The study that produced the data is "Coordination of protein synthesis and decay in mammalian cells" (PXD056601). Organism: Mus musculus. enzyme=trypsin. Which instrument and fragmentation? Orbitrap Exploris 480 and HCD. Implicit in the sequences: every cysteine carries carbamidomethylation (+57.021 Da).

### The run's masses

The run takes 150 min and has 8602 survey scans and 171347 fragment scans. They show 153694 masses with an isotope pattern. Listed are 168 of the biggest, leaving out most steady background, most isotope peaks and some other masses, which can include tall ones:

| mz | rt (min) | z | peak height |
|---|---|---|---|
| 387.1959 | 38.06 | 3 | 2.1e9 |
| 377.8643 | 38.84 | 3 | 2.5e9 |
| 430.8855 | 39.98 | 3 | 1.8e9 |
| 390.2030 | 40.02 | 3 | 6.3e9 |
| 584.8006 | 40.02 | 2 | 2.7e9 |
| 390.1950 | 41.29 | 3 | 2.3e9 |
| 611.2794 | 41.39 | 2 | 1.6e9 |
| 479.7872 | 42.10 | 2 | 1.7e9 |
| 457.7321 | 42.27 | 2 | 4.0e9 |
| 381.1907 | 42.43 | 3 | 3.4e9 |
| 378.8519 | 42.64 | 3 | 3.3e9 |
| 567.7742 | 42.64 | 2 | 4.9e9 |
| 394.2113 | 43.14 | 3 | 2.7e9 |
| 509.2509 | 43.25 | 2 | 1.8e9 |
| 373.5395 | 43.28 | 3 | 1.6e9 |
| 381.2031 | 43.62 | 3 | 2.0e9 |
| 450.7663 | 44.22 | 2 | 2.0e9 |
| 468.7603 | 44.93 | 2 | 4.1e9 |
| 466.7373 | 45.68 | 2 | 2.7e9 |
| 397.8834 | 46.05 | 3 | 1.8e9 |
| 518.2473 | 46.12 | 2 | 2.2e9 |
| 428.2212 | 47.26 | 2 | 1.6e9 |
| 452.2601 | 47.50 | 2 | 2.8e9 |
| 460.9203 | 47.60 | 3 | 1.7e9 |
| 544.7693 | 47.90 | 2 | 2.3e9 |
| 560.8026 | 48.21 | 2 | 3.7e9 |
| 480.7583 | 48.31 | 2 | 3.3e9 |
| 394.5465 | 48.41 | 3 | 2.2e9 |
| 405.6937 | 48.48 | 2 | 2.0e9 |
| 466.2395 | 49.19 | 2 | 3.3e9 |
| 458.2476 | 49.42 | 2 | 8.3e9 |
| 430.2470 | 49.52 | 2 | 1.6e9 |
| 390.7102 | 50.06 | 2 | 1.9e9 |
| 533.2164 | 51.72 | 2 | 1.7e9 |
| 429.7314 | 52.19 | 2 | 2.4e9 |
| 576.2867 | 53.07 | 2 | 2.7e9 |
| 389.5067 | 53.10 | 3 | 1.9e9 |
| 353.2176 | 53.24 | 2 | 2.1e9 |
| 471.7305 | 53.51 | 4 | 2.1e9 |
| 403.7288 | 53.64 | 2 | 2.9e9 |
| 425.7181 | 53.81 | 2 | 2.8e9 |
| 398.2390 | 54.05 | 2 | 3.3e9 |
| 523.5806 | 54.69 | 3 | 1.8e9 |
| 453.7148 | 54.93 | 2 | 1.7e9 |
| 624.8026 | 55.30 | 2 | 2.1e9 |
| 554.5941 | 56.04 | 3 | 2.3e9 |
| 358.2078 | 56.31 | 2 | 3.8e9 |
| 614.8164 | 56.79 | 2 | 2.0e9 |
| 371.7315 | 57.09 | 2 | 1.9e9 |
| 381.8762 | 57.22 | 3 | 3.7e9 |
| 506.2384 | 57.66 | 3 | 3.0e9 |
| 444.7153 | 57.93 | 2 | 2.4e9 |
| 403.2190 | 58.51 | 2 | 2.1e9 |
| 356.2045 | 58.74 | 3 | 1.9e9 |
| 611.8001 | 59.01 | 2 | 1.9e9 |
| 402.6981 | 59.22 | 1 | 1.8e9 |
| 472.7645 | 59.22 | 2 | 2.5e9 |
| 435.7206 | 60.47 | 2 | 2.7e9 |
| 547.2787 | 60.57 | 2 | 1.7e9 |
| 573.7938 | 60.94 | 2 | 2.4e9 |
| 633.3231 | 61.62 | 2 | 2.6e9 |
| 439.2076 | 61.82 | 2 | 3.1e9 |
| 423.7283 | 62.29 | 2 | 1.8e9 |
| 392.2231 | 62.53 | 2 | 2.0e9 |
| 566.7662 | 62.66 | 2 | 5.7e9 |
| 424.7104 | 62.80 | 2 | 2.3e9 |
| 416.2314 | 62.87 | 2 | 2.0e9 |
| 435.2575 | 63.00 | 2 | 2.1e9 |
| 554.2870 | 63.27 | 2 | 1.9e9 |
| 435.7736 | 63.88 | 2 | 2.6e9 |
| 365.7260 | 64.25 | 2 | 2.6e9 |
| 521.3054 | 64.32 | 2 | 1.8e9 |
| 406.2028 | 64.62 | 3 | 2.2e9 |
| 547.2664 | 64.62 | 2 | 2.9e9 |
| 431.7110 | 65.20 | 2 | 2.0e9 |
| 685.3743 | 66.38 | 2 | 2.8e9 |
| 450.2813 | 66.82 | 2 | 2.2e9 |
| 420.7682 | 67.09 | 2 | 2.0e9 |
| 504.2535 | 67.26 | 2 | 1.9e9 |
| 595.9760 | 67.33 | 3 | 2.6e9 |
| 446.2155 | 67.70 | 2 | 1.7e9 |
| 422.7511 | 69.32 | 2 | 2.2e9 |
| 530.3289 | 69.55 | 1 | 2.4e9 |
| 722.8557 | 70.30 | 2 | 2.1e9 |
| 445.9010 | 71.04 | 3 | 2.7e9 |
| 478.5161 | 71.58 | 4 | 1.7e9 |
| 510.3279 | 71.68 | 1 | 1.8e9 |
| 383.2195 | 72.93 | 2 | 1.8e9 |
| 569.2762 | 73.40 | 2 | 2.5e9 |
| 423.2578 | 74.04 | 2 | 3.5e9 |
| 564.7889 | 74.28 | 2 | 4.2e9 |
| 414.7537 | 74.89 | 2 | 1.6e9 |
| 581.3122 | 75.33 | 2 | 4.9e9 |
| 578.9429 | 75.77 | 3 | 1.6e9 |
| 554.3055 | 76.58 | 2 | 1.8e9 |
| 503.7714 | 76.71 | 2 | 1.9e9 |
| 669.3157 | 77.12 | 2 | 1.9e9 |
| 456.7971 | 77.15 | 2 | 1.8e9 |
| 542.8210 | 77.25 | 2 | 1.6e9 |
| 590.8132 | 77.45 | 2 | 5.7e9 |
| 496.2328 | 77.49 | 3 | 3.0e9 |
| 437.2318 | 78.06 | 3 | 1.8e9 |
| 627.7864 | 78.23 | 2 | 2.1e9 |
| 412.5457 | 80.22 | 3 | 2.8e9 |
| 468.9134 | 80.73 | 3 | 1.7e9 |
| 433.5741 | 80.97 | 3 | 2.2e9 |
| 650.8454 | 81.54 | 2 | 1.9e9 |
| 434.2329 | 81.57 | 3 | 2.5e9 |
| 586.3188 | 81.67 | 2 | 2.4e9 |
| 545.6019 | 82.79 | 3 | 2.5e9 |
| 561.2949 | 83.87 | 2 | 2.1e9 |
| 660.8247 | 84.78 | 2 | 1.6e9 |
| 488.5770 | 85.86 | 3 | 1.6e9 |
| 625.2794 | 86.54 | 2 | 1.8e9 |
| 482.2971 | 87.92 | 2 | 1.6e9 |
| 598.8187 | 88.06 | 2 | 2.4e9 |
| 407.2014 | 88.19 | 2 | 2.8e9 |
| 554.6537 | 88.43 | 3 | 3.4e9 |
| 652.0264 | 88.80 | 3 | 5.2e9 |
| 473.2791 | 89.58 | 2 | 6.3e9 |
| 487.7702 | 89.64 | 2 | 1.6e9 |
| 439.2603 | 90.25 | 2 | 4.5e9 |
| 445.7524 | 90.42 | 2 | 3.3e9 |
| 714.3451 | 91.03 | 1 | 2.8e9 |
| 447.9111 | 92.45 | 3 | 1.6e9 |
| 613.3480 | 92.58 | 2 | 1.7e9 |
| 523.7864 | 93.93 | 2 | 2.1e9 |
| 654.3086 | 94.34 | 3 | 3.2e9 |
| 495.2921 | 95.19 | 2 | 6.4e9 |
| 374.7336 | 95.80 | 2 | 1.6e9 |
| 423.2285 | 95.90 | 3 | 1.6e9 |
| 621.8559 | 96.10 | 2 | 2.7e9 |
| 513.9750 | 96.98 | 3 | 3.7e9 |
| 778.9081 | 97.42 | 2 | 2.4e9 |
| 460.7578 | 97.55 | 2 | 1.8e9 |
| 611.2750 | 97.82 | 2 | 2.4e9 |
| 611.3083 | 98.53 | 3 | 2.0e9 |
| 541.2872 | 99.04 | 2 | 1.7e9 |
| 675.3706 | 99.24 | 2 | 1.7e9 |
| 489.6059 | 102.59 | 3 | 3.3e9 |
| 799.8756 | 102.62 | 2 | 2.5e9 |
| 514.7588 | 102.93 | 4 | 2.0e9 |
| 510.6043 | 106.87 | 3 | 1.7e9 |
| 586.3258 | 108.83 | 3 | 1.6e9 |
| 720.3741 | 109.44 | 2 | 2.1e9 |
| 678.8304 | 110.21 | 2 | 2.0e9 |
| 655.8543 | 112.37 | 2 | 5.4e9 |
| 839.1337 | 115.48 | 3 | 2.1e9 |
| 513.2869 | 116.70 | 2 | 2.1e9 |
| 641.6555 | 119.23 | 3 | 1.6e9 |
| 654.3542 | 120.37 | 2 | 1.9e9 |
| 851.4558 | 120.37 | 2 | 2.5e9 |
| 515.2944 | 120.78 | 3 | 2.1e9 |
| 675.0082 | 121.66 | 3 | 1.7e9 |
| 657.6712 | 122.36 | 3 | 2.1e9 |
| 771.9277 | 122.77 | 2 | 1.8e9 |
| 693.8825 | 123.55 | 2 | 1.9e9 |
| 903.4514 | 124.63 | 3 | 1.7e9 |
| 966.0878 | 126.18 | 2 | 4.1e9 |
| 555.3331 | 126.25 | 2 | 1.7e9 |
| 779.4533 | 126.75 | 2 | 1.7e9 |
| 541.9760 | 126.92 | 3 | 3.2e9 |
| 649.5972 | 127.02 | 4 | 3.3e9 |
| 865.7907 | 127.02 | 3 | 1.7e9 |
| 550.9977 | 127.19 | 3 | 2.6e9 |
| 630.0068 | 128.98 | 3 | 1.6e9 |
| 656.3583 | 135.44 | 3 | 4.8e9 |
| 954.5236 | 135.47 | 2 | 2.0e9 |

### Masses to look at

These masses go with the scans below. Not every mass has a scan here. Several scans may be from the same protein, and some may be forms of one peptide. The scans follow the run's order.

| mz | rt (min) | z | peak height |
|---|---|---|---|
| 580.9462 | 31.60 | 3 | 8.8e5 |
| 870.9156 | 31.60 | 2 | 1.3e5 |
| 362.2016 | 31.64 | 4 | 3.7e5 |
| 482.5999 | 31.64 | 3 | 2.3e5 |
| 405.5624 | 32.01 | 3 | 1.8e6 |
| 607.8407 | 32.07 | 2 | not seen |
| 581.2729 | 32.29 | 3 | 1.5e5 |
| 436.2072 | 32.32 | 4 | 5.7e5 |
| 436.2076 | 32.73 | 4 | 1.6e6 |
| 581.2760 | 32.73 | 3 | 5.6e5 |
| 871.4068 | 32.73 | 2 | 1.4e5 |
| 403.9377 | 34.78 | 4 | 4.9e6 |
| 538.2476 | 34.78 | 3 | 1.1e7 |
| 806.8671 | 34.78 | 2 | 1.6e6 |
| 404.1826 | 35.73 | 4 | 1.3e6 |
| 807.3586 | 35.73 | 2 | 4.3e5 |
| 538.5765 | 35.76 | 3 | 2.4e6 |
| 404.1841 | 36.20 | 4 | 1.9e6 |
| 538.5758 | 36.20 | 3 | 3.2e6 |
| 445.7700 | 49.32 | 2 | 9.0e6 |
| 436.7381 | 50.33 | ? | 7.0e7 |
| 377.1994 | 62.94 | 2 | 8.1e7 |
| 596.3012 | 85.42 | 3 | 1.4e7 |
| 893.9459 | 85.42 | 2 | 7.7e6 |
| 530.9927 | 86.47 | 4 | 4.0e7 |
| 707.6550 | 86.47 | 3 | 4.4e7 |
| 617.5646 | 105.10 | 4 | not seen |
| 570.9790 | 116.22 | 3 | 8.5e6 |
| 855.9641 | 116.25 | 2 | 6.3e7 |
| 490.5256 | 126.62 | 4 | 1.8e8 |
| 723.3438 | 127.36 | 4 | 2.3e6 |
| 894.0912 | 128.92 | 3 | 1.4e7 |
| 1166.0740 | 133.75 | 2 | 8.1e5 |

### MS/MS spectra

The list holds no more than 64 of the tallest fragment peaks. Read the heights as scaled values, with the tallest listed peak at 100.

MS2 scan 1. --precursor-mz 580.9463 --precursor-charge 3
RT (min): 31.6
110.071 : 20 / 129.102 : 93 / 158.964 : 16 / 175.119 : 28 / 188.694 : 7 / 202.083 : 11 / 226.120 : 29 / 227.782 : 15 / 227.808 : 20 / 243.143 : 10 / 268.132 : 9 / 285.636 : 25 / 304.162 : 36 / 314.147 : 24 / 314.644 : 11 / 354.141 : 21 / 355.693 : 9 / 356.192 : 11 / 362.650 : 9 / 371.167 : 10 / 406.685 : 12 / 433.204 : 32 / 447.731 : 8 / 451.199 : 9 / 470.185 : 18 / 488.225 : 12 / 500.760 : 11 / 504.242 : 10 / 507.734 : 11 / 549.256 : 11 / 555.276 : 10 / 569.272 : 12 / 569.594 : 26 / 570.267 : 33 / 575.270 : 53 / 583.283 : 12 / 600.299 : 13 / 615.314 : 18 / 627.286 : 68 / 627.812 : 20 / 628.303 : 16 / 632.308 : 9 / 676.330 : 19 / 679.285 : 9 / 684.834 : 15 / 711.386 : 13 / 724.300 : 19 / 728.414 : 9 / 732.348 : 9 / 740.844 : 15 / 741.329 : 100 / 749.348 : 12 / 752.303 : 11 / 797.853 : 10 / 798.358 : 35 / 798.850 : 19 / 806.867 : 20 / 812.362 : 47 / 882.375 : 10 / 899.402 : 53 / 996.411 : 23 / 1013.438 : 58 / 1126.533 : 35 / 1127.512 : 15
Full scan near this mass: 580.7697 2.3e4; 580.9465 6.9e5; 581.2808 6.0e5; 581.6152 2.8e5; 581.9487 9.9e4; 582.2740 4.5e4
Peak assignments:
741.33 → y6
627.29 → y5
1013.44 → y9
899.40 → y8
575.27 → precursor-17^3+
812.36 → y7
304.16 → y2
798.36 → y14-17^2+
1126.53 → y10
570.27 → y4
433.20 → y3
226.12 → b2-18
175.12 → y1
285.64 → y4^2+
314.15 → y5^2+
996.41 → y9-17
627.81 → y11^2+
806.87 → y14^2+
110.07 → H immonium
676.33 → y12-17^2+
724.30 → y6-17
615.31 → b5
470.19 → b4-17
684.83 → y12^2+
740.84 → y13-17^2+
406.69 → y7^2+
749.35 → y13^2+
500.76 → b9^2+
356.19 → b6-17^2+
549.26 → b10-17^2+
202.08 → int(NS)
882.38 → y8-17
797.85 → y14-18^2+
243.14 → int(NK)
371.17 → y6^2+
355.69 → b6-18^2+
362.65 → y6-17^2+
Candidate peptides:
1. KDENKLNSANGHEER: 99%
From: RNA-binding protein 39 (Rbm39, Q8VH51)

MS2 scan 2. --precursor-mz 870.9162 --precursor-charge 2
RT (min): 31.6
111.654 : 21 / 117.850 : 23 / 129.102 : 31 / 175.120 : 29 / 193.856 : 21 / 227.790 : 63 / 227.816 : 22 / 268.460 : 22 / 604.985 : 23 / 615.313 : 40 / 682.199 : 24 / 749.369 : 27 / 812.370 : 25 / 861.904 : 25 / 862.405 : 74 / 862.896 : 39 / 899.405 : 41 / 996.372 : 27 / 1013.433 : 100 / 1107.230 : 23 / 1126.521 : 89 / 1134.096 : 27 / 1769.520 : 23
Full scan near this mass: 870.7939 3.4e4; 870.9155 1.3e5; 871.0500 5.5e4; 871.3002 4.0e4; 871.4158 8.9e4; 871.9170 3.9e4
The same neutral mass as scan 1, in a different charge state and at about the same time. Recurring here: that scan's b5, y1, y7, y8, y9 and y10.
Peak assignments:
1013.43 → y9
1126.52 → y10
862.41 → precursor-17^2+
899.41 → y8
615.31 → b5
175.12 → y1
749.37 → y13^2+
812.37 → y7
861.90 → precursor-18^2+
Candidate peptides:
1. KDENKLNSANGHEER: 90%
From: RNA-binding protein 39 (Rbm39, Q8VH51)

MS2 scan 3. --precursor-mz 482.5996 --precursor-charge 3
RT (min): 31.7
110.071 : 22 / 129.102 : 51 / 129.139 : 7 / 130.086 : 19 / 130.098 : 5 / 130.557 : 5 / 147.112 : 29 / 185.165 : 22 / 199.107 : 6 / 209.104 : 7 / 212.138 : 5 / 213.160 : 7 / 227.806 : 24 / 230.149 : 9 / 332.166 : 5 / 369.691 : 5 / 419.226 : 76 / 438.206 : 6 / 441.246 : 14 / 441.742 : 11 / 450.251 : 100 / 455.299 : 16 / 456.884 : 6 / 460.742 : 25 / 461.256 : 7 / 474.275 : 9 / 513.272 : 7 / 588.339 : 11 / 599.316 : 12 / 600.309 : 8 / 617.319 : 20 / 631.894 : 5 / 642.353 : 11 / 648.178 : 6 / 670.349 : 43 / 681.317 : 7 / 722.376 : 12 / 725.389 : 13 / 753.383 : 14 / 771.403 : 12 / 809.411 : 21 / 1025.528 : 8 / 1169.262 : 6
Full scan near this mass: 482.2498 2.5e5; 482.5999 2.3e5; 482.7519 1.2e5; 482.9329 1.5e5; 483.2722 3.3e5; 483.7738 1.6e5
Peak assignments:
129.10 → y1-18
147.11 → y1
185.17 → a2
110.07 → H immonium
617.32 → y12^2+
130.09 → y1-17
725.39 → y7
588.34 → y6
230.15 → y2-18
1025.53 → y10
513.27 → y10^2+
213.16 → b2
438.21 → int(HGKD)
Candidate peptides:
1. VIAHGKDHPTAATK: 90%
From: Pyruvate carboxylase, mitochondrial (Pc, Q05920)

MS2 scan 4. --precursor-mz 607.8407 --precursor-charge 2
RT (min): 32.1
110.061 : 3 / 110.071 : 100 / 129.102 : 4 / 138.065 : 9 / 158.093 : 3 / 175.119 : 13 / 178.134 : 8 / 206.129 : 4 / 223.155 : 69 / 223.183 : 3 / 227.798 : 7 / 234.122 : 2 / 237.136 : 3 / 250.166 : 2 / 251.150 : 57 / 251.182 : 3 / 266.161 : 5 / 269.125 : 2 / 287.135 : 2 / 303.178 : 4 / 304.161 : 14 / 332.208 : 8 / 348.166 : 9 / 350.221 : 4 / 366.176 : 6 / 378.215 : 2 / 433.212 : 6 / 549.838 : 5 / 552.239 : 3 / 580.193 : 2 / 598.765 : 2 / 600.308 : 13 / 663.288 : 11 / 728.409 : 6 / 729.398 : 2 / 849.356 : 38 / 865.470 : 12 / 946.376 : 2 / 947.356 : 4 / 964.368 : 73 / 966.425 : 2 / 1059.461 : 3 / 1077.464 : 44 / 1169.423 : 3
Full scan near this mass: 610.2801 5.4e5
Peak assignments:
110.07 → H immonium
223.16 → a2
251.15 → b2
175.12 → y1
600.31 → y5
865.47 → y7
332.21 → b3-18
728.41 → y6
266.16 → int(HK)
350.22 → b3
303.18 → y2
237.14 → int(VH)
158.09 → y1-17
Candidate peptides:
1. HLVHKPAEQR: 99%
From: Ribonucleoside-diphosphate reductase subunit M2 (Rrm2, P11157)

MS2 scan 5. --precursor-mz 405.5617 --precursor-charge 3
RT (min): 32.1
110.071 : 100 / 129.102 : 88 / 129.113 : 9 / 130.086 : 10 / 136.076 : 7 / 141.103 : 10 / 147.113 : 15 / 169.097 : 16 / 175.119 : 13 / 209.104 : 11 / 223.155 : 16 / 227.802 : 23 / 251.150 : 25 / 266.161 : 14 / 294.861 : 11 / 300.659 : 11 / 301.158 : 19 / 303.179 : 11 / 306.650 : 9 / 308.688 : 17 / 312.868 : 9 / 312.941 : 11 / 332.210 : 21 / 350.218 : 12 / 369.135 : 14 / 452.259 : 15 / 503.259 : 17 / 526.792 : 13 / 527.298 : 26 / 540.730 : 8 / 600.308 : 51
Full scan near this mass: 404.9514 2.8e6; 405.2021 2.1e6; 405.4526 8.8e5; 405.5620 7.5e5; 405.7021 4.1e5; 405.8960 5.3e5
Same neutral mass as scan 4, at another charge and at about the same time. The peaks in common include scan 4's b2, b3, y1, y2 and y5.
Peak assignments:
110.07 → H immonium
600.31 → y5
251.15 → b2
332.21 → b3-18
503.26 → y4
223.16 → a2
169.10 → int(PA)
266.16 → int(HK)
175.12 → y1
350.22 → b3
303.18 → y2
300.66 → y5^2+
141.10 → int(PA-28)
129.11 → R immonium
Candidate peptides:
1. HLVHKPAEQR: 99%
From: Ribonucleoside-diphosphate reductase subunit M2 (Rrm2, P11157)

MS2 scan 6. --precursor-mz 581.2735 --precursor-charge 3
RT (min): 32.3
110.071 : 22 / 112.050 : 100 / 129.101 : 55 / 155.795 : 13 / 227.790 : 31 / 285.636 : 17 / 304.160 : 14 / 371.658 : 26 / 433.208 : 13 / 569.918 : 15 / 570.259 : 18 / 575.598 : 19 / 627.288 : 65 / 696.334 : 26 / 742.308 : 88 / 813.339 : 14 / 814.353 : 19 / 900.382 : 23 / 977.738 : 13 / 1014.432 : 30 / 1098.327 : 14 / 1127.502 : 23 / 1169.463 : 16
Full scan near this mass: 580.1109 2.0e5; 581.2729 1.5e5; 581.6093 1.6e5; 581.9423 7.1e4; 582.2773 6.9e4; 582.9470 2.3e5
Relative to scan 2, the neutral mass is about 0.98 Da heavier. Shifted by that mass: that scan's y7 to 813.34, y8 to 900.38, y9 to 1014.43, y10 to 1127.50.
Peak assignments:
742.31 → y6
627.29 → y5
1014.43 → y9
371.66 → y6^2+
1127.50 → y10
900.38 → y8
110.07 → H immonium
575.60 → precursor-17^3+
570.26 → y4
285.64 → y4^2+
304.16 → y2
813.34 → y7
433.21 → y3
Candidate peptides:
1. KDENKLNSAN(deam)GHEER: 99%
From: RNA-binding protein 39 (Rbm39, Q8VH51)

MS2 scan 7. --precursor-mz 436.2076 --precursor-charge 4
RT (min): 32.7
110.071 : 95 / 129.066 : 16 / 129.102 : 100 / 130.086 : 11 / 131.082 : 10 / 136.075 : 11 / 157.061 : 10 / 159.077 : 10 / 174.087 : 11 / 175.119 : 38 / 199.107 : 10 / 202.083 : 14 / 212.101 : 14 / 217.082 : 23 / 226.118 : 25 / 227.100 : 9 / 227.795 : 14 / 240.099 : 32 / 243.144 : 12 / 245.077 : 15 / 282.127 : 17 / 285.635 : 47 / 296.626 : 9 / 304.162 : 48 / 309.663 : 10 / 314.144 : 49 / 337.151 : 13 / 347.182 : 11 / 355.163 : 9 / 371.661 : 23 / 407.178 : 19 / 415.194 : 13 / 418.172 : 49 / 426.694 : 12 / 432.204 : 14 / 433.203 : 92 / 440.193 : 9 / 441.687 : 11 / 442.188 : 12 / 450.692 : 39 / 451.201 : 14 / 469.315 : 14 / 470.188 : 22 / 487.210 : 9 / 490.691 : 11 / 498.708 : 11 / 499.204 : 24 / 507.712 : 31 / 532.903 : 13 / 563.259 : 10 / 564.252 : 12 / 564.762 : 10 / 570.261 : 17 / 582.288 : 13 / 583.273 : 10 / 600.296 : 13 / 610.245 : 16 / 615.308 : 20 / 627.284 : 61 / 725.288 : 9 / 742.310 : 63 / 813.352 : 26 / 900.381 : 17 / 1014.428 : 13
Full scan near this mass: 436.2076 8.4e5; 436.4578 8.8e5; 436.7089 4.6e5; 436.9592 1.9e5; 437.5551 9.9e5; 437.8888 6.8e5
The same neutral mass as scan 6, at another charge and at about the same time. Recurring here: that scan's y4, y4^2+, y5, y6, y6^2+, y7, y8 and y9.
Peak assignments:
110.07 → H immonium
433.20 → y3
742.31 → y6
627.28 → y5
314.14 → y5^2+
304.16 → y2
285.64 → y4^2+
450.69 → y8^2+
175.12 → y1
507.71 → y9^2+
813.35 → y7
226.12 → b2-18
499.20 → y9-17^2+
217.08 → int(DE-28)
371.66 → y6^2+
470.19 → b4-17
615.31 → b5
407.18 → y7^2+
570.26 → y4
900.38 → y8
245.08 → int(DE)
202.08 → int(NS)
415.19 → y3-18
1014.43 → y9
442.19 → y8-17^2+
564.25 → y10^2+
243.14 → int(NK)
441.69 → y8-18^2+
498.71 → y9-18^2+
174.09 → int(NS-28)
159.08 → int(SA)
131.08 → int(SA-28)
487.21 → b4
227.10 → b2-17
355.16 → b3-18
725.29 → y6-17
Candidate peptides:
1. KDENKLNSAN(deam)GHEER: 99%
From: RNA-binding protein 39 (Rbm39, Q8VH51)

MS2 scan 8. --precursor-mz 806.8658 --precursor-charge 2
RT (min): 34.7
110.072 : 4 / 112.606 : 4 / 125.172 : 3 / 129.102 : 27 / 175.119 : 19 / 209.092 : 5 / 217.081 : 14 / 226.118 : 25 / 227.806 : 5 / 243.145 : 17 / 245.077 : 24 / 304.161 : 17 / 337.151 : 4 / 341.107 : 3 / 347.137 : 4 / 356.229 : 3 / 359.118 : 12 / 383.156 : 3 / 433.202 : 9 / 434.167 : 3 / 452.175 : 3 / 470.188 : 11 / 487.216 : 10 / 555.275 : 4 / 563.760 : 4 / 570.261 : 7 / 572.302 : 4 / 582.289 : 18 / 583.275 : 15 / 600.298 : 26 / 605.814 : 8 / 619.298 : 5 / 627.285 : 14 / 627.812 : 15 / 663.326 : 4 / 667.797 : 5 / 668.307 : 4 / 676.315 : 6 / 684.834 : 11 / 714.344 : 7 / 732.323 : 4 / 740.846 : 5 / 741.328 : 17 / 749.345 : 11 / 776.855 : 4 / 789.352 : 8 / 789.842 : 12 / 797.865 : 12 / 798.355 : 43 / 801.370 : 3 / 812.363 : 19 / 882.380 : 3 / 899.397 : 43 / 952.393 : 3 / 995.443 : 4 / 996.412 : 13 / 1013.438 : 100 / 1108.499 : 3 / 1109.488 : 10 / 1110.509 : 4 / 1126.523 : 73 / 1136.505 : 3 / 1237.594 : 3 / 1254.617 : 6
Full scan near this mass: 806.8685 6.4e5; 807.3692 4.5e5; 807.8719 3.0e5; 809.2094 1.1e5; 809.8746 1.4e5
Compared with scan 1, the neutral mass is about 128.10 Da lighter. Shared peaks include scan 1's y6, y7, y8, y9, y10, y11^2+, y12^2+ and y13^2+. Moved by the same mass: scan 1's b5 to 487.22 (b4 here).
Peak assignments:
1013.44 → y9
1126.52 → y10
798.36 → precursor-17^2+
899.40 → y8
600.30 → b5
245.08 → b2
812.36 → y7
175.12 → y1
582.29 → b5-18
243.15 → int(NK)
304.16 → y2
741.33 → y6
627.81 → y11^2+
583.28 → b5-17
217.08 → a2
627.29 → y5
996.41 → y9-17
797.87 → precursor-18^2+
359.12 → b3
749.35 → y13^2+
684.83 → y12^2+
470.19 → b4-17
1109.49 → y10-17
487.22 → b4
433.20 → y3
714.34 → b6
570.26 → y4
676.32 → y12-17^2+
1254.62 → y11
740.85 → y13-17^2+
619.30 → y11-17^2+
110.07 → H immonium
572.30 → a5
563.76 → y10^2+
801.37 → b7
1108.50 → y10-18
356.23 → int(NKL)
341.11 → b3-18
882.38 → y8-17
1237.59 → y11-17
Candidate peptides:
1. DENKLNSANGHEER: 99%
From: RNA-binding protein 39 (Rbm39, Q8VH51)

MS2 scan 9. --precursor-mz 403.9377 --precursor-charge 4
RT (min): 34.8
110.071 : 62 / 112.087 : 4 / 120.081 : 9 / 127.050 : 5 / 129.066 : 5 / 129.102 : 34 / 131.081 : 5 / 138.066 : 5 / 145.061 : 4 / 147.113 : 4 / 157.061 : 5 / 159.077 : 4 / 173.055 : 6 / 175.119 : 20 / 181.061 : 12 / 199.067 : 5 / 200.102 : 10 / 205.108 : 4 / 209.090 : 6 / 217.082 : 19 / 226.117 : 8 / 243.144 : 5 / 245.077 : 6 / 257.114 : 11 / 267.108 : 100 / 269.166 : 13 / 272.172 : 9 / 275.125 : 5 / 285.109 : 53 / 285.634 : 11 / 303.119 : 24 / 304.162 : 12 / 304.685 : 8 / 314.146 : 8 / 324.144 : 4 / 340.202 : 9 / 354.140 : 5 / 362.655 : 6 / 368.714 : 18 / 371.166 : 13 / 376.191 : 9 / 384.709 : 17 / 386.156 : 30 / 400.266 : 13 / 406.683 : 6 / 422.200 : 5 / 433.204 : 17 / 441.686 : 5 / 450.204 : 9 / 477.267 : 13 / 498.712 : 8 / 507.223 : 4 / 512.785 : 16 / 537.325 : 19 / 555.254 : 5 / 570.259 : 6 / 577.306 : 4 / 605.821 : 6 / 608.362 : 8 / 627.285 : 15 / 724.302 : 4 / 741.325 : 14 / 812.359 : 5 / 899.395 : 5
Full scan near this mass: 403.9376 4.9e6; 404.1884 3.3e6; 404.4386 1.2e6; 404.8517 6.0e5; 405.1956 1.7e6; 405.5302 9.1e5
Same neutral mass as scan 8, in a different charge state and at about the same time. Recurring here: scan 8's y1, y2, y3, y4, y5, y6, y7 and y8.
Peak assignments:
110.07 → H immonium
175.12 → y1
217.08 → a2
433.20 → y3
627.29 → y5
741.33 → y6
371.17 → y6^2+
304.16 → y2
285.63 → y4^2+
450.20 → y8^2+
314.15 → y5^2+
498.71 → y9-17^2+
362.66 → y6-17^2+
245.08 → b2
406.68 → y7^2+
570.26 → y4
899.40 → y8
441.69 → y8-17^2+
812.36 → y7
555.25 → y10-17^2+
507.22 → y9^2+
724.30 → y6-17
112.09 → R-17 immonium
Candidate peptides:
1. DENKLNSANGHEER: 99%
From: RNA-binding protein 39 (Rbm39, Q8VH51)

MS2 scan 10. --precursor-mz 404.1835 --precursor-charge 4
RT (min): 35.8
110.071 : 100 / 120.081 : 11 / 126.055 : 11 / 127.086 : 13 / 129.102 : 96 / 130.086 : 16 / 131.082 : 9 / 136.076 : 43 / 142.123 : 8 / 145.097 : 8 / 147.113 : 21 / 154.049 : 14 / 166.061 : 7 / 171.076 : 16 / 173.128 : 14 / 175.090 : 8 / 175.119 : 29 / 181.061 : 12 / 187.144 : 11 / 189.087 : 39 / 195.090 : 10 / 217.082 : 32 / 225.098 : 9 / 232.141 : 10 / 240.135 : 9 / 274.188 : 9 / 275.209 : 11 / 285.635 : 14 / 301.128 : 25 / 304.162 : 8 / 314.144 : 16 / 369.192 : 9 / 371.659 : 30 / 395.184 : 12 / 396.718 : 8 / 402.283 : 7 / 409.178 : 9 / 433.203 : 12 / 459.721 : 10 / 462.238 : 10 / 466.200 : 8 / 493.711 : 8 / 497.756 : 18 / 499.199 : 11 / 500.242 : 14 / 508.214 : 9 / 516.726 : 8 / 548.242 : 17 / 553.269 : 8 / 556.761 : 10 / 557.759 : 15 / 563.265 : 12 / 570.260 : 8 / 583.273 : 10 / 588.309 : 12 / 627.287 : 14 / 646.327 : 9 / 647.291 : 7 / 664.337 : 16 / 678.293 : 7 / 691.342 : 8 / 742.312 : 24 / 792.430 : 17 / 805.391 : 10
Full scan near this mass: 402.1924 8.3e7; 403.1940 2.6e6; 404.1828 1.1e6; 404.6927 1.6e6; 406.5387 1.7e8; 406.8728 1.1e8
Compared with scan 9, the neutral mass is about 0.98 Da heavier. The peaks in common include that scan's y1, y2, y3, y4, y4^2+, y5 and y5^2+. Shifted by that mass, divided by the ion's charge: scan 9's y6 to 742.31, y6^2+ to 371.66.
Peak assignments:
110.07 → H immonium
217.08 → a2
371.66 → y6^2+
175.12 → y1
742.31 → y6
314.14 → y5^2+
285.64 → y4^2+
627.29 → y5
433.20 → y3
499.20 → y9-17^2+
583.27 → b5-17
570.26 → y4
304.16 → y2
Candidate peptides:
1. DENKLNSAN(deam)GHEER: 99%
From: RNA-binding protein 39 (Rbm39, Q8VH51)

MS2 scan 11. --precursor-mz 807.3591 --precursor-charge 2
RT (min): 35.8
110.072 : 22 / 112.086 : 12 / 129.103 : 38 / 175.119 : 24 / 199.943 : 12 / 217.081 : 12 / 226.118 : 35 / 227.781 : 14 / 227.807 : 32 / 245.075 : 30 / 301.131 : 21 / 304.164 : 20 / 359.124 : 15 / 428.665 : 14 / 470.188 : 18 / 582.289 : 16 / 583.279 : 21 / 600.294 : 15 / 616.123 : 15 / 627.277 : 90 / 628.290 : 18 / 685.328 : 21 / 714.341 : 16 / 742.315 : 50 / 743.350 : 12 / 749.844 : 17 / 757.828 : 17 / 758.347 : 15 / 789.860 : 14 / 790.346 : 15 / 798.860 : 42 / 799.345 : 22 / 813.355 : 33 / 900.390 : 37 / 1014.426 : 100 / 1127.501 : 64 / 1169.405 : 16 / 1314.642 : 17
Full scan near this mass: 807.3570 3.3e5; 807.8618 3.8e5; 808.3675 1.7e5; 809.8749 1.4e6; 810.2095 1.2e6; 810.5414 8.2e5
The same neutral mass as scan 10, at another charge and at about the same time. The peaks in common include scan 10's y1, y2, y5 and y6.
Peak assignments:
1014.43 → y9
627.28 → y5
1127.50 → y10
742.32 → y6
798.86 → precursor-17^2+
900.39 → y8
813.36 → y7
245.08 → b2
175.12 → y1
110.07 → H immonium
685.33 → y12^2+
583.28 → b5-17
304.16 → y2
470.19 → b4-17
749.84 → y13^2+
582.29 → b5-18
714.34 → b6
600.29 → b5
359.12 → b3
217.08 → a2
112.09 → R-17 immonium
Candidate peptides:
1. DENKLNSAN(deam)GHEER: 98%
From: RNA-binding protein 39 (Rbm39, Q8VH51)

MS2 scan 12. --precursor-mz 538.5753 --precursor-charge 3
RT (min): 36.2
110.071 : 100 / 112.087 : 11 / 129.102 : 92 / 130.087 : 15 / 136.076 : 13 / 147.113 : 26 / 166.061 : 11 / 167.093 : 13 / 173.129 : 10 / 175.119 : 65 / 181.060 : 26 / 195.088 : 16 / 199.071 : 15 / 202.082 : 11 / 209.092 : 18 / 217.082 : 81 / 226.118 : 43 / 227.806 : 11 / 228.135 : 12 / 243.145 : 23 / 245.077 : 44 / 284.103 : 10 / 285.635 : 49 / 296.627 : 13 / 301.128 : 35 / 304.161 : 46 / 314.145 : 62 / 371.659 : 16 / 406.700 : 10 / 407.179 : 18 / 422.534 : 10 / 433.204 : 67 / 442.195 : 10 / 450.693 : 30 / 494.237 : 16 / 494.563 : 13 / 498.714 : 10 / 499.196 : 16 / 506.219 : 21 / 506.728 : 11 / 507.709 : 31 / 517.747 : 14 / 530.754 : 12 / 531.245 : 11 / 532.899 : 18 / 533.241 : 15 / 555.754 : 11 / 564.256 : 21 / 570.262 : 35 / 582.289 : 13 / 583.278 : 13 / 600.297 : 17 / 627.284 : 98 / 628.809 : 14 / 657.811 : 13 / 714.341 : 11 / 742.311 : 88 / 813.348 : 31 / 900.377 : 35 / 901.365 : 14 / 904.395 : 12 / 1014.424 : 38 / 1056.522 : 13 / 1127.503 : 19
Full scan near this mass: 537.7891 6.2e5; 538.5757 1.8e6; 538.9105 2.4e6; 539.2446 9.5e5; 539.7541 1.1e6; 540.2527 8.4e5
The same neutral mass as scan 11, at another charge and at about the same time. Recurring here: that scan's y1, y2, y5, y6, y7, y8, y9 and y10.
Peak assignments:
110.07 → H immonium
627.28 → y5
742.31 → y6
217.08 → a2
433.20 → y3
175.12 → y1
314.15 → y5^2+
285.64 → y4^2+
304.16 → y2
245.08 → b2
1014.42 → y9
900.38 → y8
570.26 → y4
813.35 → y7
450.69 → y8^2+
243.15 → int(NK)
564.26 → y10^2+
1127.50 → y10
407.18 → y7^2+
532.90 → precursor-17^3+
600.30 → b5
371.66 → y6^2+
195.09 → int(GH)
582.29 → b5-18
167.09 → int(GH-28)
228.14 → int(LN)
202.08 → int(NS)
112.09 → R-17 immonium
714.34 → b6
498.71 → y9-18^2+
Candidate peptides:
1. DENKLNSAN(deam)GHEER: 99%
From: RNA-binding protein 39 (Rbm39, Q8VH51)

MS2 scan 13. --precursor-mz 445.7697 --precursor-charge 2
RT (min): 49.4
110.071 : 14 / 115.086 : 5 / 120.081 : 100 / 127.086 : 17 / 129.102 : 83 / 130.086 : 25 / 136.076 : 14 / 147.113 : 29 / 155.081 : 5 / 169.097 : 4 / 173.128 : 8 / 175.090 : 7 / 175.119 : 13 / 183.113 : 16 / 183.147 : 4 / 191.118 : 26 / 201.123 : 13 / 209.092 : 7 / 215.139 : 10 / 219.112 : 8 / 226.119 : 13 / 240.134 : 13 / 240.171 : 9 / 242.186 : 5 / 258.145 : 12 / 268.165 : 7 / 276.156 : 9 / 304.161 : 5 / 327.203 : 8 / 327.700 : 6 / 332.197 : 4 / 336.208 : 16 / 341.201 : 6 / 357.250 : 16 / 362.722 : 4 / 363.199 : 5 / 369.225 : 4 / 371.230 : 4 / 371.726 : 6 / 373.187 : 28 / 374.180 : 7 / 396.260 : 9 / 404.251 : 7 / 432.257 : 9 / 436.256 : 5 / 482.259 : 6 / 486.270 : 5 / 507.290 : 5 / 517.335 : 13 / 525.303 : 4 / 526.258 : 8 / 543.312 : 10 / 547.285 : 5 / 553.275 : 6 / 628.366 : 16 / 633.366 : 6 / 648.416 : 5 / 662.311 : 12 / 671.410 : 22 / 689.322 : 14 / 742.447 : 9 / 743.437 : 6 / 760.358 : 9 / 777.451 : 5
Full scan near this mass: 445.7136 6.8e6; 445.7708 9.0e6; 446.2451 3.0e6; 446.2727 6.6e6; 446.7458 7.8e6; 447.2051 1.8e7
Peak assignments:
129.10 → y1-18
147.11 → y1
130.09 → y1-17
357.25 → y3
136.08 → Y immonium
215.14 → a2
777.45 → y6
648.42 → y5
242.19 → y2-18
Candidate peptides:
1. LEYKPIK: 75%
2. something else: 25%
From: Pyruvate carboxylase, mitochondrial (Pc, Q05920), if the peptide is right

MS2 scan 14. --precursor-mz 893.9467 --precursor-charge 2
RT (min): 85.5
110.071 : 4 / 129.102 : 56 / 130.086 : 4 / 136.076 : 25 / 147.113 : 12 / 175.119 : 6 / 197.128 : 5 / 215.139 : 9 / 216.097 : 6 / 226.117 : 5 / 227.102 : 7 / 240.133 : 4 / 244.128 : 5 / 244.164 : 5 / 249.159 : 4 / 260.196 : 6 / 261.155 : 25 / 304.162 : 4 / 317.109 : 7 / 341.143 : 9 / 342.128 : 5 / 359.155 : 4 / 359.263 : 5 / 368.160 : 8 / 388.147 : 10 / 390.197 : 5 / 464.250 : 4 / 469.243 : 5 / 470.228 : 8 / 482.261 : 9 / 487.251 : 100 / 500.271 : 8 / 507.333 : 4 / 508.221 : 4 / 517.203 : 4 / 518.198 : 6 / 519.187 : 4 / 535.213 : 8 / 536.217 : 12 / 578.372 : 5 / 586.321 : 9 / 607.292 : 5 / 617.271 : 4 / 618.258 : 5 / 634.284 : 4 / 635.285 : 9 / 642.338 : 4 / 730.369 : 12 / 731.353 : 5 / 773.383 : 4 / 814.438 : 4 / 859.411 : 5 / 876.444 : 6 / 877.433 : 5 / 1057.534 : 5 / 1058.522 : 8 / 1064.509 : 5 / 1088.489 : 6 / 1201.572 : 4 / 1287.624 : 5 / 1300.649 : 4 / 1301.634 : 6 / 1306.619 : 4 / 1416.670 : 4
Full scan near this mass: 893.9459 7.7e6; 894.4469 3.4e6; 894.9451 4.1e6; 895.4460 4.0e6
Peak assignments:
487.25 → y4
129.10 → y1-18
261.16 → y2
730.37 → b6
147.11 → y1
586.32 → y5
341.14 → int(PEN)
482.26 → b4-18
215.14 → a2
470.23 → y4-17
500.27 → b4
227.10 → int(PE)
1088.49 → b9
244.13 → y2-17
1287.62 → y11
469.24 → y4-18
1057.53 → y9
197.13 → int(VP)
390.20 → y3
1300.65 → b11
1416.67 → y12
130.09 → y1-17
1201.57 → b10
814.44 → y7
Candidate peptides:
1. ELKETEGWDIVPENK: 99%
From: Aspartyl aminopeptidase (Dnpep, Q9Z2W0)

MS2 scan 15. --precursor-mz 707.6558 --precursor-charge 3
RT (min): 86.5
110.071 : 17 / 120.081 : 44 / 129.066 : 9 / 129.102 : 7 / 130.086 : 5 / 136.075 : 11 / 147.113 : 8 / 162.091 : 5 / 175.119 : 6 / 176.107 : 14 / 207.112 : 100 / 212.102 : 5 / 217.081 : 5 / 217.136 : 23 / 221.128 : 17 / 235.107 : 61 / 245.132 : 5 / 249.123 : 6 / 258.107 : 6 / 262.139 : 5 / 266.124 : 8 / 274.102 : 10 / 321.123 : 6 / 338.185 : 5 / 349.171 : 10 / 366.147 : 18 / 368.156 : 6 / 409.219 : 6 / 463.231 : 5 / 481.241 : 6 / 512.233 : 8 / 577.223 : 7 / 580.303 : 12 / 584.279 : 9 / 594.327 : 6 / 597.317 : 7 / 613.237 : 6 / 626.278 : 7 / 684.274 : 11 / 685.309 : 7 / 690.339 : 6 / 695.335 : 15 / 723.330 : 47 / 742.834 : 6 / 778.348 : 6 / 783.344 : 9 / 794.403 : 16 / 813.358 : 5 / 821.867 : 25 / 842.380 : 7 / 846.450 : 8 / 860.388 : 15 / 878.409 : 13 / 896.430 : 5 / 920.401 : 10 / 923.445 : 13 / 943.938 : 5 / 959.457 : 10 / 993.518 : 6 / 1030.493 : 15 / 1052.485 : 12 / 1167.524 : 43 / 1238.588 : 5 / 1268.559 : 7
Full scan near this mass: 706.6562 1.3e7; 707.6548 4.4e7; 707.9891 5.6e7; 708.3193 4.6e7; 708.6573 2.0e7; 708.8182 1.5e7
Peak assignments:
207.11 → a2
235.11 → b2
723.33 → y6
120.08 → F immonium
821.87 → y15^2+
217.14 → int(MI-28)
366.15 → b3
110.07 → H immonium
860.39 → y7
1030.49 → y9
878.41 → y16^2+
136.08 → Y immonium
349.17 → y3
959.46 → y8
274.10 → int(SAD)
584.28 → y10^2+
147.11 → y1
512.23 → y4
577.22 → int(PNYSD)
129.10 → y1-18
842.38 → y7-18
626.28 → y5
742.83 → y13^2+
778.35 → y14^2+
1238.59 → y11
813.36 → y15-17^2+
130.09 → y1-17
212.10 → int(PN)
245.13 → int(MI)
262.14 → y2
Candidate peptides:
1. SFMISADMAHAVHPNYSDK: 99%
From: Aspartyl aminopeptidase (Dnpep, Q9Z2W0)

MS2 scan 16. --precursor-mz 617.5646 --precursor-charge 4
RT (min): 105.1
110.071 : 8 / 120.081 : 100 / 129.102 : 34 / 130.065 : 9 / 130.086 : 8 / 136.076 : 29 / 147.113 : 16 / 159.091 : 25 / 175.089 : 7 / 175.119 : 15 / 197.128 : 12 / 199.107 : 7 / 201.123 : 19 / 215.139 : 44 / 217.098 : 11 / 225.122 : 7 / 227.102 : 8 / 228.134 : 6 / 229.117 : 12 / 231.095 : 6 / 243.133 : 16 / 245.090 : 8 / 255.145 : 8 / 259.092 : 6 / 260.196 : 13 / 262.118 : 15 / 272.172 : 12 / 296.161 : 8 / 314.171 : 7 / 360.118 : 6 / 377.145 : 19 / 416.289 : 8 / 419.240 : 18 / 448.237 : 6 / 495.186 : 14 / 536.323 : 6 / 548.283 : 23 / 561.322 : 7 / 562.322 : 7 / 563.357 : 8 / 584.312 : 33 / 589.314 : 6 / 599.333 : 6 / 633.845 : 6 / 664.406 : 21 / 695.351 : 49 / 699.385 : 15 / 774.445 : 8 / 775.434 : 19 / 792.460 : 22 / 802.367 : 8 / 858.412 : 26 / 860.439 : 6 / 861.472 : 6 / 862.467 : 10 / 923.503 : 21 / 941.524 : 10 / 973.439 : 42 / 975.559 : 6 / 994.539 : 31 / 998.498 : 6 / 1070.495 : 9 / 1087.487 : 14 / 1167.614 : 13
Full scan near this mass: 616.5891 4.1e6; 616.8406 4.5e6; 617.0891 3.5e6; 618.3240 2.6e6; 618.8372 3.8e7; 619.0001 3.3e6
Peak assignments:
120.08 → F immonium
215.14 → a2
584.31 → y9^2+
136.08 → Y immonium
159.09 → W immonium
923.50 → y7-18
243.13 → b2
175.12 → y1
699.39 → y5
1167.61 → y9
941.52 → y7
1070.50 → b9-18
225.12 → b2-18
536.32 → y4
860.44 → y14-18^2+
633.85 → y10^2+
Candidate peptides:
1. ELKETEGWDIVPENKYFLTR: 90%
From: Aspartyl aminopeptidase (Dnpep, Q9Z2W0)
Probable co-eluting peptide: FNDYFEFPR/2 at m/z 617.78, with b2 262.12, y2 272.17, b3 377.15, y3 419.24, y4 548.28, y5 695.35, y6 858.41, y7 973.44, y8 1087.49

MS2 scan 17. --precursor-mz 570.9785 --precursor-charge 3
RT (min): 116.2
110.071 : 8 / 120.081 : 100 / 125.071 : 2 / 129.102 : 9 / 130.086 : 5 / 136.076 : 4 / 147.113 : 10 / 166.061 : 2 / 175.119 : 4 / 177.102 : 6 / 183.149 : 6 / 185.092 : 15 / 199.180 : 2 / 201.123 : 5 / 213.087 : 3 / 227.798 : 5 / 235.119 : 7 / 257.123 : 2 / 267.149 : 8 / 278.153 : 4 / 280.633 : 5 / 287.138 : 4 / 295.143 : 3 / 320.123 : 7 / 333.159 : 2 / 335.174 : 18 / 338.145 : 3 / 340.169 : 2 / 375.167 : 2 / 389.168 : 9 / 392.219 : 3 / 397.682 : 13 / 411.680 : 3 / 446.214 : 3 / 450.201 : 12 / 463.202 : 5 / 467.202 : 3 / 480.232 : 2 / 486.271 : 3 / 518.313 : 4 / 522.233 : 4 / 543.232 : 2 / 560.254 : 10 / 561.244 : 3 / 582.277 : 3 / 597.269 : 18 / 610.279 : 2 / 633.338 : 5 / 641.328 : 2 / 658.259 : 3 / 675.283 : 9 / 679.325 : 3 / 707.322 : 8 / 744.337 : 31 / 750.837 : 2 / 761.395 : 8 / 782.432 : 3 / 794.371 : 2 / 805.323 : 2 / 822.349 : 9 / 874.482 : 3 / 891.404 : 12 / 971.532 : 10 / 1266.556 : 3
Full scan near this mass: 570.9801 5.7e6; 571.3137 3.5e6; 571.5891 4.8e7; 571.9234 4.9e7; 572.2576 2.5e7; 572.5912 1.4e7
Peak assignments:
971.53 → y8
761.40 → y6
201.12 → a2
633.34 → y5
518.31 → y4
175.12 → y1
874.48 → y7
782.43 → y15-18^2+
486.27 → y8^2+
641.33 → b7
Candidate peptides:
1. EVAGQVGVPLQDLMVR: 90%
From: Aspartyl aminopeptidase (Dnpep, Q9Z2W0)
Probable co-eluting peptide: DPPHNNFFFFDGMK/3 at m/z 571.59, with y1 147.11, b2 213.09, y2 278.15, y3 335.17, y4 450.20, b5 561.24, y5 597.27, b6 675.28, y6 744.34, b7 822.35, y7 891.40, y10 1266.56

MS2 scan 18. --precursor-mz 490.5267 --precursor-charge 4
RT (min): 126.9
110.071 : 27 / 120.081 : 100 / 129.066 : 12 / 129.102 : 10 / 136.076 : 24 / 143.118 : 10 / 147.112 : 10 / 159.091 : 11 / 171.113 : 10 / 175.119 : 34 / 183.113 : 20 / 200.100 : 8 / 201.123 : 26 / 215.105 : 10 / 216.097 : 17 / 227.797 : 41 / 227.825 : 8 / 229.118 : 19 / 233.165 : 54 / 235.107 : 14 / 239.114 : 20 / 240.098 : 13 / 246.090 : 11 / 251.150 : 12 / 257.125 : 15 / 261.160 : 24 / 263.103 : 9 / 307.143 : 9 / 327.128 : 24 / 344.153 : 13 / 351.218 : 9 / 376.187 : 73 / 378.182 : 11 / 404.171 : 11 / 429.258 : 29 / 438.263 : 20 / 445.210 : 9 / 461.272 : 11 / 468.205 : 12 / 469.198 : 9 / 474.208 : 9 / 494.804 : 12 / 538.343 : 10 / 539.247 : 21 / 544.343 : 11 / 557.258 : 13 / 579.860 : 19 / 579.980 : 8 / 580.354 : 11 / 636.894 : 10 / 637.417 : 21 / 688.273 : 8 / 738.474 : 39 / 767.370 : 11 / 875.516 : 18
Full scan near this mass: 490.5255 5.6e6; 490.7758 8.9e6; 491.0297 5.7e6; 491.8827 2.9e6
Peak assignments:
738.47 → y6
175.12 → y1
429.26 → y7-18^2+
110.07 → H immonium
261.16 → y4-17^2+
637.42 → y5
539.25 → b5-18
438.26 → y7^2+
579.86 → y10^2+
875.52 → y7
557.26 → b5
468.21 → b4-18
494.80 → y8^2+
544.34 → y9^2+
538.34 → y4
445.21 → int(EAML)
469.20 → b4-17
Candidate peptides:
1. QVEEAMLAVLHTVLLHR: 99%
From: Autophagy-related protein 101 (Atg101, Q9D8Z6)

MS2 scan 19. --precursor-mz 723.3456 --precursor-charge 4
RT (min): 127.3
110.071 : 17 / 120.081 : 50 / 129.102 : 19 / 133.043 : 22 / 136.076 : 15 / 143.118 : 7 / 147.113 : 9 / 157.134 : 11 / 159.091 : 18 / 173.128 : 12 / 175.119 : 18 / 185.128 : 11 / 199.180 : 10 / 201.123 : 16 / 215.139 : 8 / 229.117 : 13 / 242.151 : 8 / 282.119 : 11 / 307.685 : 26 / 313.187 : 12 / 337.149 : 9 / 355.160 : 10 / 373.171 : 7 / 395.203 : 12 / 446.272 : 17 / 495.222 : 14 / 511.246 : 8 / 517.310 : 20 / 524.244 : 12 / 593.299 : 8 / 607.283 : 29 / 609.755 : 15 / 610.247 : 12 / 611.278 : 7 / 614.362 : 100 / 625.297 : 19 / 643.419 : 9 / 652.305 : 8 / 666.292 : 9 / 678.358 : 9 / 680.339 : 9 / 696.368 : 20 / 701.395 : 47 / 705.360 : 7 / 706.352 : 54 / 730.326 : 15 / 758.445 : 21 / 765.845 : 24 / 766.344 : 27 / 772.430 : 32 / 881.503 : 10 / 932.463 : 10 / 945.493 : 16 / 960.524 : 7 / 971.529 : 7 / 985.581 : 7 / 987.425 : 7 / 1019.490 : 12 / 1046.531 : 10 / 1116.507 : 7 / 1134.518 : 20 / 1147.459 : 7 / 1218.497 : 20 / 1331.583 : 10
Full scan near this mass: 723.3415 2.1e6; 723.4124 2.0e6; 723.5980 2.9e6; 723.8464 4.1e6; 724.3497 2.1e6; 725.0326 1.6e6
Peak assignments:
614.36 → y6
120.08 → F immonium
701.40 → y7
772.43 → y8
766.34 → b13^2+ isotope
307.69 → y6^2+
765.85 → b13^2+
133.04 → C(cam) immonium
1134.52 → y11
517.31 → y5
1218.50 → b10
175.12 → y1
110.07 → H immonium
446.27 → y4
201.12 → a2
609.76 → b10^2+
730.33 → b12^2+
229.12 → b2
1019.49 → y10
313.19 → int(ALQ)
157.13 → int(AL-28)
185.13 → int(AL)
1331.58 → b11
932.46 → y9
680.34 → b6
666.29 → b11^2+
242.15 → int(LQ)
593.30 → b5
987.43 → b8
1147.46 → b9
1116.51 → y11-18
Candidate peptides:
1. LDNLHSCFCALQALIDSCASPASLAR: 99%
From: Aspartyl aminopeptidase (Dnpep, Q9Z2W0)

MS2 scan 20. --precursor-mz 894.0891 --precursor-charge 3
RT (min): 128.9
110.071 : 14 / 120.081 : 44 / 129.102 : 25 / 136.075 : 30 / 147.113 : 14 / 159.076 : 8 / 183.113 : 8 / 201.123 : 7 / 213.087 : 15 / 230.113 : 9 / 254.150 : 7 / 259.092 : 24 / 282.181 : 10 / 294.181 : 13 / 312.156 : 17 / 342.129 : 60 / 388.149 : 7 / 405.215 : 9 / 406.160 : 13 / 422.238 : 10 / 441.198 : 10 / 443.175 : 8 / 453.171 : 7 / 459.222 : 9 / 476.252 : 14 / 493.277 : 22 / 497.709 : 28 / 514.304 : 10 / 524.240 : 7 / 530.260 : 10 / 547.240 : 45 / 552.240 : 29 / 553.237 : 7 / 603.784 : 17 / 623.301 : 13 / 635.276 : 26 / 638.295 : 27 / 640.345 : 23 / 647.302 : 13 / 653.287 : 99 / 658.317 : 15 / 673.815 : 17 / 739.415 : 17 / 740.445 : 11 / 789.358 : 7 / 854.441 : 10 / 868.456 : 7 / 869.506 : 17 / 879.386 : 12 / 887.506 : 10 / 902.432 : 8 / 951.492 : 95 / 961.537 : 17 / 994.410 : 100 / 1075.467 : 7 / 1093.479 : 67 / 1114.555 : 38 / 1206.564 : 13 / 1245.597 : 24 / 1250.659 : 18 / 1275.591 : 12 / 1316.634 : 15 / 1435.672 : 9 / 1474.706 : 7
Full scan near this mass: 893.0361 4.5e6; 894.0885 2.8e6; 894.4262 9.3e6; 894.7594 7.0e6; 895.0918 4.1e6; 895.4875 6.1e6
Peak assignments:
994.41 → b9
653.29 → b6
951.49 → y8
1093.48 → b10
342.13 → int(PED)
547.24 → b10^2+
120.08 → F immonium
1114.56 → y9
136.08 → Y immonium
552.24 → b5
497.71 → b9^2+
638.30 → b12-18^2+
635.28 → b6-18
129.10 → y1-18
1245.60 → y10
259.09 → int(EE)
640.35 → y5
493.28 → y4
312.16 → int(PDV)
603.78 → b11^2+
739.42 → y6
673.82 → b13-18^2+
213.09 → int(PD)
1316.63 → y11
658.32 → int(PDVFAQ)
476.25 → y8^2+
110.07 → H immonium
147.11 → y1
294.18 → y2
623.30 → y10^2+
1206.56 → b11
647.30 → b12^2+
879.39 → b8
1275.59 → b12-18
422.24 → y3
854.44 → y7
441.20 → int(PEDV)
530.26 → int(PDVFA)
230.11 → int(SAA)
459.22 → int(PDVF)
1435.67 → b14
405.22 → y3-17
443.18 → int(TPED)
183.11 → int(VT-18)
159.08 → int(SA)
1075.47 → b10-18
453.17 → b4
1474.71 → y13
201.12 → int(VT)
Candidate peptides:
1. HGEEVTPEDVLSAAMYPDVFAQFK: 99%
From: Pyruvate carboxylase, mitochondrial (Pc, Q05920)

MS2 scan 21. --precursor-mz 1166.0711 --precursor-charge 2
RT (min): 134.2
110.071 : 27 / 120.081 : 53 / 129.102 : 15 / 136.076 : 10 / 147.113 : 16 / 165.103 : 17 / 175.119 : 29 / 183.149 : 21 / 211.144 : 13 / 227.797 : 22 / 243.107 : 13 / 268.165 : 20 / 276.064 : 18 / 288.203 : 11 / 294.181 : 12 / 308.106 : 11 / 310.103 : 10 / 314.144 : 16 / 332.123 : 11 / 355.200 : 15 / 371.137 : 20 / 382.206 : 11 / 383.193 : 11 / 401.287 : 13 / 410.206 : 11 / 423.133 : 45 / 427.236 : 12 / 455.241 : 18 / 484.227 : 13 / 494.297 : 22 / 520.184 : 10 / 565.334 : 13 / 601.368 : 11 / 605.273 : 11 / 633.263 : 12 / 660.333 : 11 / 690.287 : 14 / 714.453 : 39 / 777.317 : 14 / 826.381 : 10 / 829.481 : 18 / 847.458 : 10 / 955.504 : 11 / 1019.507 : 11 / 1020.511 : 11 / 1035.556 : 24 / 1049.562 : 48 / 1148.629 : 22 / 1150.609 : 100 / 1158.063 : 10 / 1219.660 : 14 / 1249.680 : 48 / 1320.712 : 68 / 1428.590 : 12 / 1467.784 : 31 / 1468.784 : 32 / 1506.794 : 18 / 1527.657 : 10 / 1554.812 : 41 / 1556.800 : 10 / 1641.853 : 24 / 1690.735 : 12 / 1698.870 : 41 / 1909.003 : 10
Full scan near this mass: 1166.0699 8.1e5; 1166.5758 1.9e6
Peak assignments:
1150.61 → y10
1320.71 → y12
120.08 → F immonium
1249.68 → y11
1049.56 → y9
423.13 → b3
1698.87 → y16
1554.81 → y14
714.45 → y6
1468.78 → y13 isotope
1467.78 → y13
175.12 → y1
1641.85 → y15
183.15 → int(PL-28)
268.17 → int(PLG)
829.48 → y7
276.06 → int(CD)
355.20 → int(PLGS)
777.32 → b7
690.29 → b6
401.29 → y3
211.14 → int(PL)
633.26 → b5
288.20 → y2
308.11 → b2
601.37 → y5
605.27 → a5
383.19 → int(DPLG)
1909.00 → y18
520.18 → b4
136.08 → Y immonium
Candidate peptides:
1. FCDPLGSSFAVTGYDLAEILR: 99%
From: WD repeat-containing protein 54 (Wdr54, Q9R0D8)

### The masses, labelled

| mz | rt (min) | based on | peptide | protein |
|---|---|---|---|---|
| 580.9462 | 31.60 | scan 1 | KDENKLNSANGHEER | Rbm39 |
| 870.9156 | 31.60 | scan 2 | KDENKLNSANGHEER | Rbm39 |
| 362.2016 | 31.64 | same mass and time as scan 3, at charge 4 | VIAHGKDHPTAATK | Pc |
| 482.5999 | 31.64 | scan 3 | VIAHGKDHPTAATK | Pc |
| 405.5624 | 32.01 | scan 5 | HLVHKPAEQR | Rrm2 |
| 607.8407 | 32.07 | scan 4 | HLVHKPAEQR | Rrm2 |
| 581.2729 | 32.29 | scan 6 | KDENKLNSAN(deam)GHEER | Rbm39 |
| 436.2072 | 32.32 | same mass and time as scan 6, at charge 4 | KDENKLNSAN(deam)GHEER | Rbm39 |
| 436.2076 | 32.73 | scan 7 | KDENKLNSAN(deam)GHEER | Rbm39 |
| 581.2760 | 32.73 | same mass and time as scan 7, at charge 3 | KDENKLNSAN(deam)GHEER | Rbm39 |
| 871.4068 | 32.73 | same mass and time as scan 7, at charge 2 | KDENKLNSAN(deam)GHEER | Rbm39 |
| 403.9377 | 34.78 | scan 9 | DENKLNSANGHEER | Rbm39 |
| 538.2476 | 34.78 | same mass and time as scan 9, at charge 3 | DENKLNSANGHEER | Rbm39 |
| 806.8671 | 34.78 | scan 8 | DENKLNSANGHEER | Rbm39 |
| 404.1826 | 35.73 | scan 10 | DENKLNSAN(deam)GHEER | Rbm39 |
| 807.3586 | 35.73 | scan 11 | DENKLNSAN(deam)GHEER | Rbm39 |
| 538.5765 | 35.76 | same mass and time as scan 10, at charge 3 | DENKLNSAN(deam)GHEER | Rbm39 |
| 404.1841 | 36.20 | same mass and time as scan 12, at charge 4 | DENKLNSAN(deam)GHEER | Rbm39 |
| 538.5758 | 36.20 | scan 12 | DENKLNSAN(deam)GHEER | Rbm39 |
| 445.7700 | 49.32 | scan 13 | LEYKPIK (uncertain) | Pc, if the peptide is right |
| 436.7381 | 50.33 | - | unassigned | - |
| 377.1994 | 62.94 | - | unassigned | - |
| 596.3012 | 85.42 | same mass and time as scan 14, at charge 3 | ELKETEGWDIVPENK | Dnpep |
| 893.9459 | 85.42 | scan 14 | ELKETEGWDIVPENK | Dnpep |
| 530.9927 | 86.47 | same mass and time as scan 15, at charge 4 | SFMISADMAHAVHPNYSDK | Dnpep |
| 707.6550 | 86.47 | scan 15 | SFMISADMAHAVHPNYSDK | Dnpep |
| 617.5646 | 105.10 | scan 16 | ELKETEGWDIVPENKYFLTR | Dnpep |
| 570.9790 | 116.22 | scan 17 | EVAGQVGVPLQDLMVR | Dnpep |
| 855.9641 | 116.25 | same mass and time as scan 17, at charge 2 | EVAGQVGVPLQDLMVR | Dnpep |
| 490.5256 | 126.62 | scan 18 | QVEEAMLAVLHTVLLHR | Atg101 |
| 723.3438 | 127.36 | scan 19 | LDNLHSCFCALQALIDSCASPASLAR | Dnpep |
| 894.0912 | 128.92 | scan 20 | HGEEVTPEDVLSAAMYPDVFAQFK | Pc |
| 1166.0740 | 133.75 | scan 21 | FCDPLGSSFAVTGYDLAEILR | Wdr54 |

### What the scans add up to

- Scans 1, 2, 6, 7, 8, 9, 10, 11 and 12: 2 peptides of RNA-binding protein 39 (Rbm39, Q8VH51). These scans cover residues 17-31 of its 530 residues.
- Scans 3 and 20: 2 peptides of Pyruvate carboxylase, mitochondrial (Pc, Q05920). These scans cover residues 429-442 and 998-1021 of its 1178 residues. Scan 13 may belong here too.
- Scans 14, 15, 16, 17 and 19: 5 peptides of Aspartyl aminopeptidase (Dnpep, Q9Z2W0). These scans cover residues 47-66, 261-286, 338-356 and 391-406 of its 473 residues.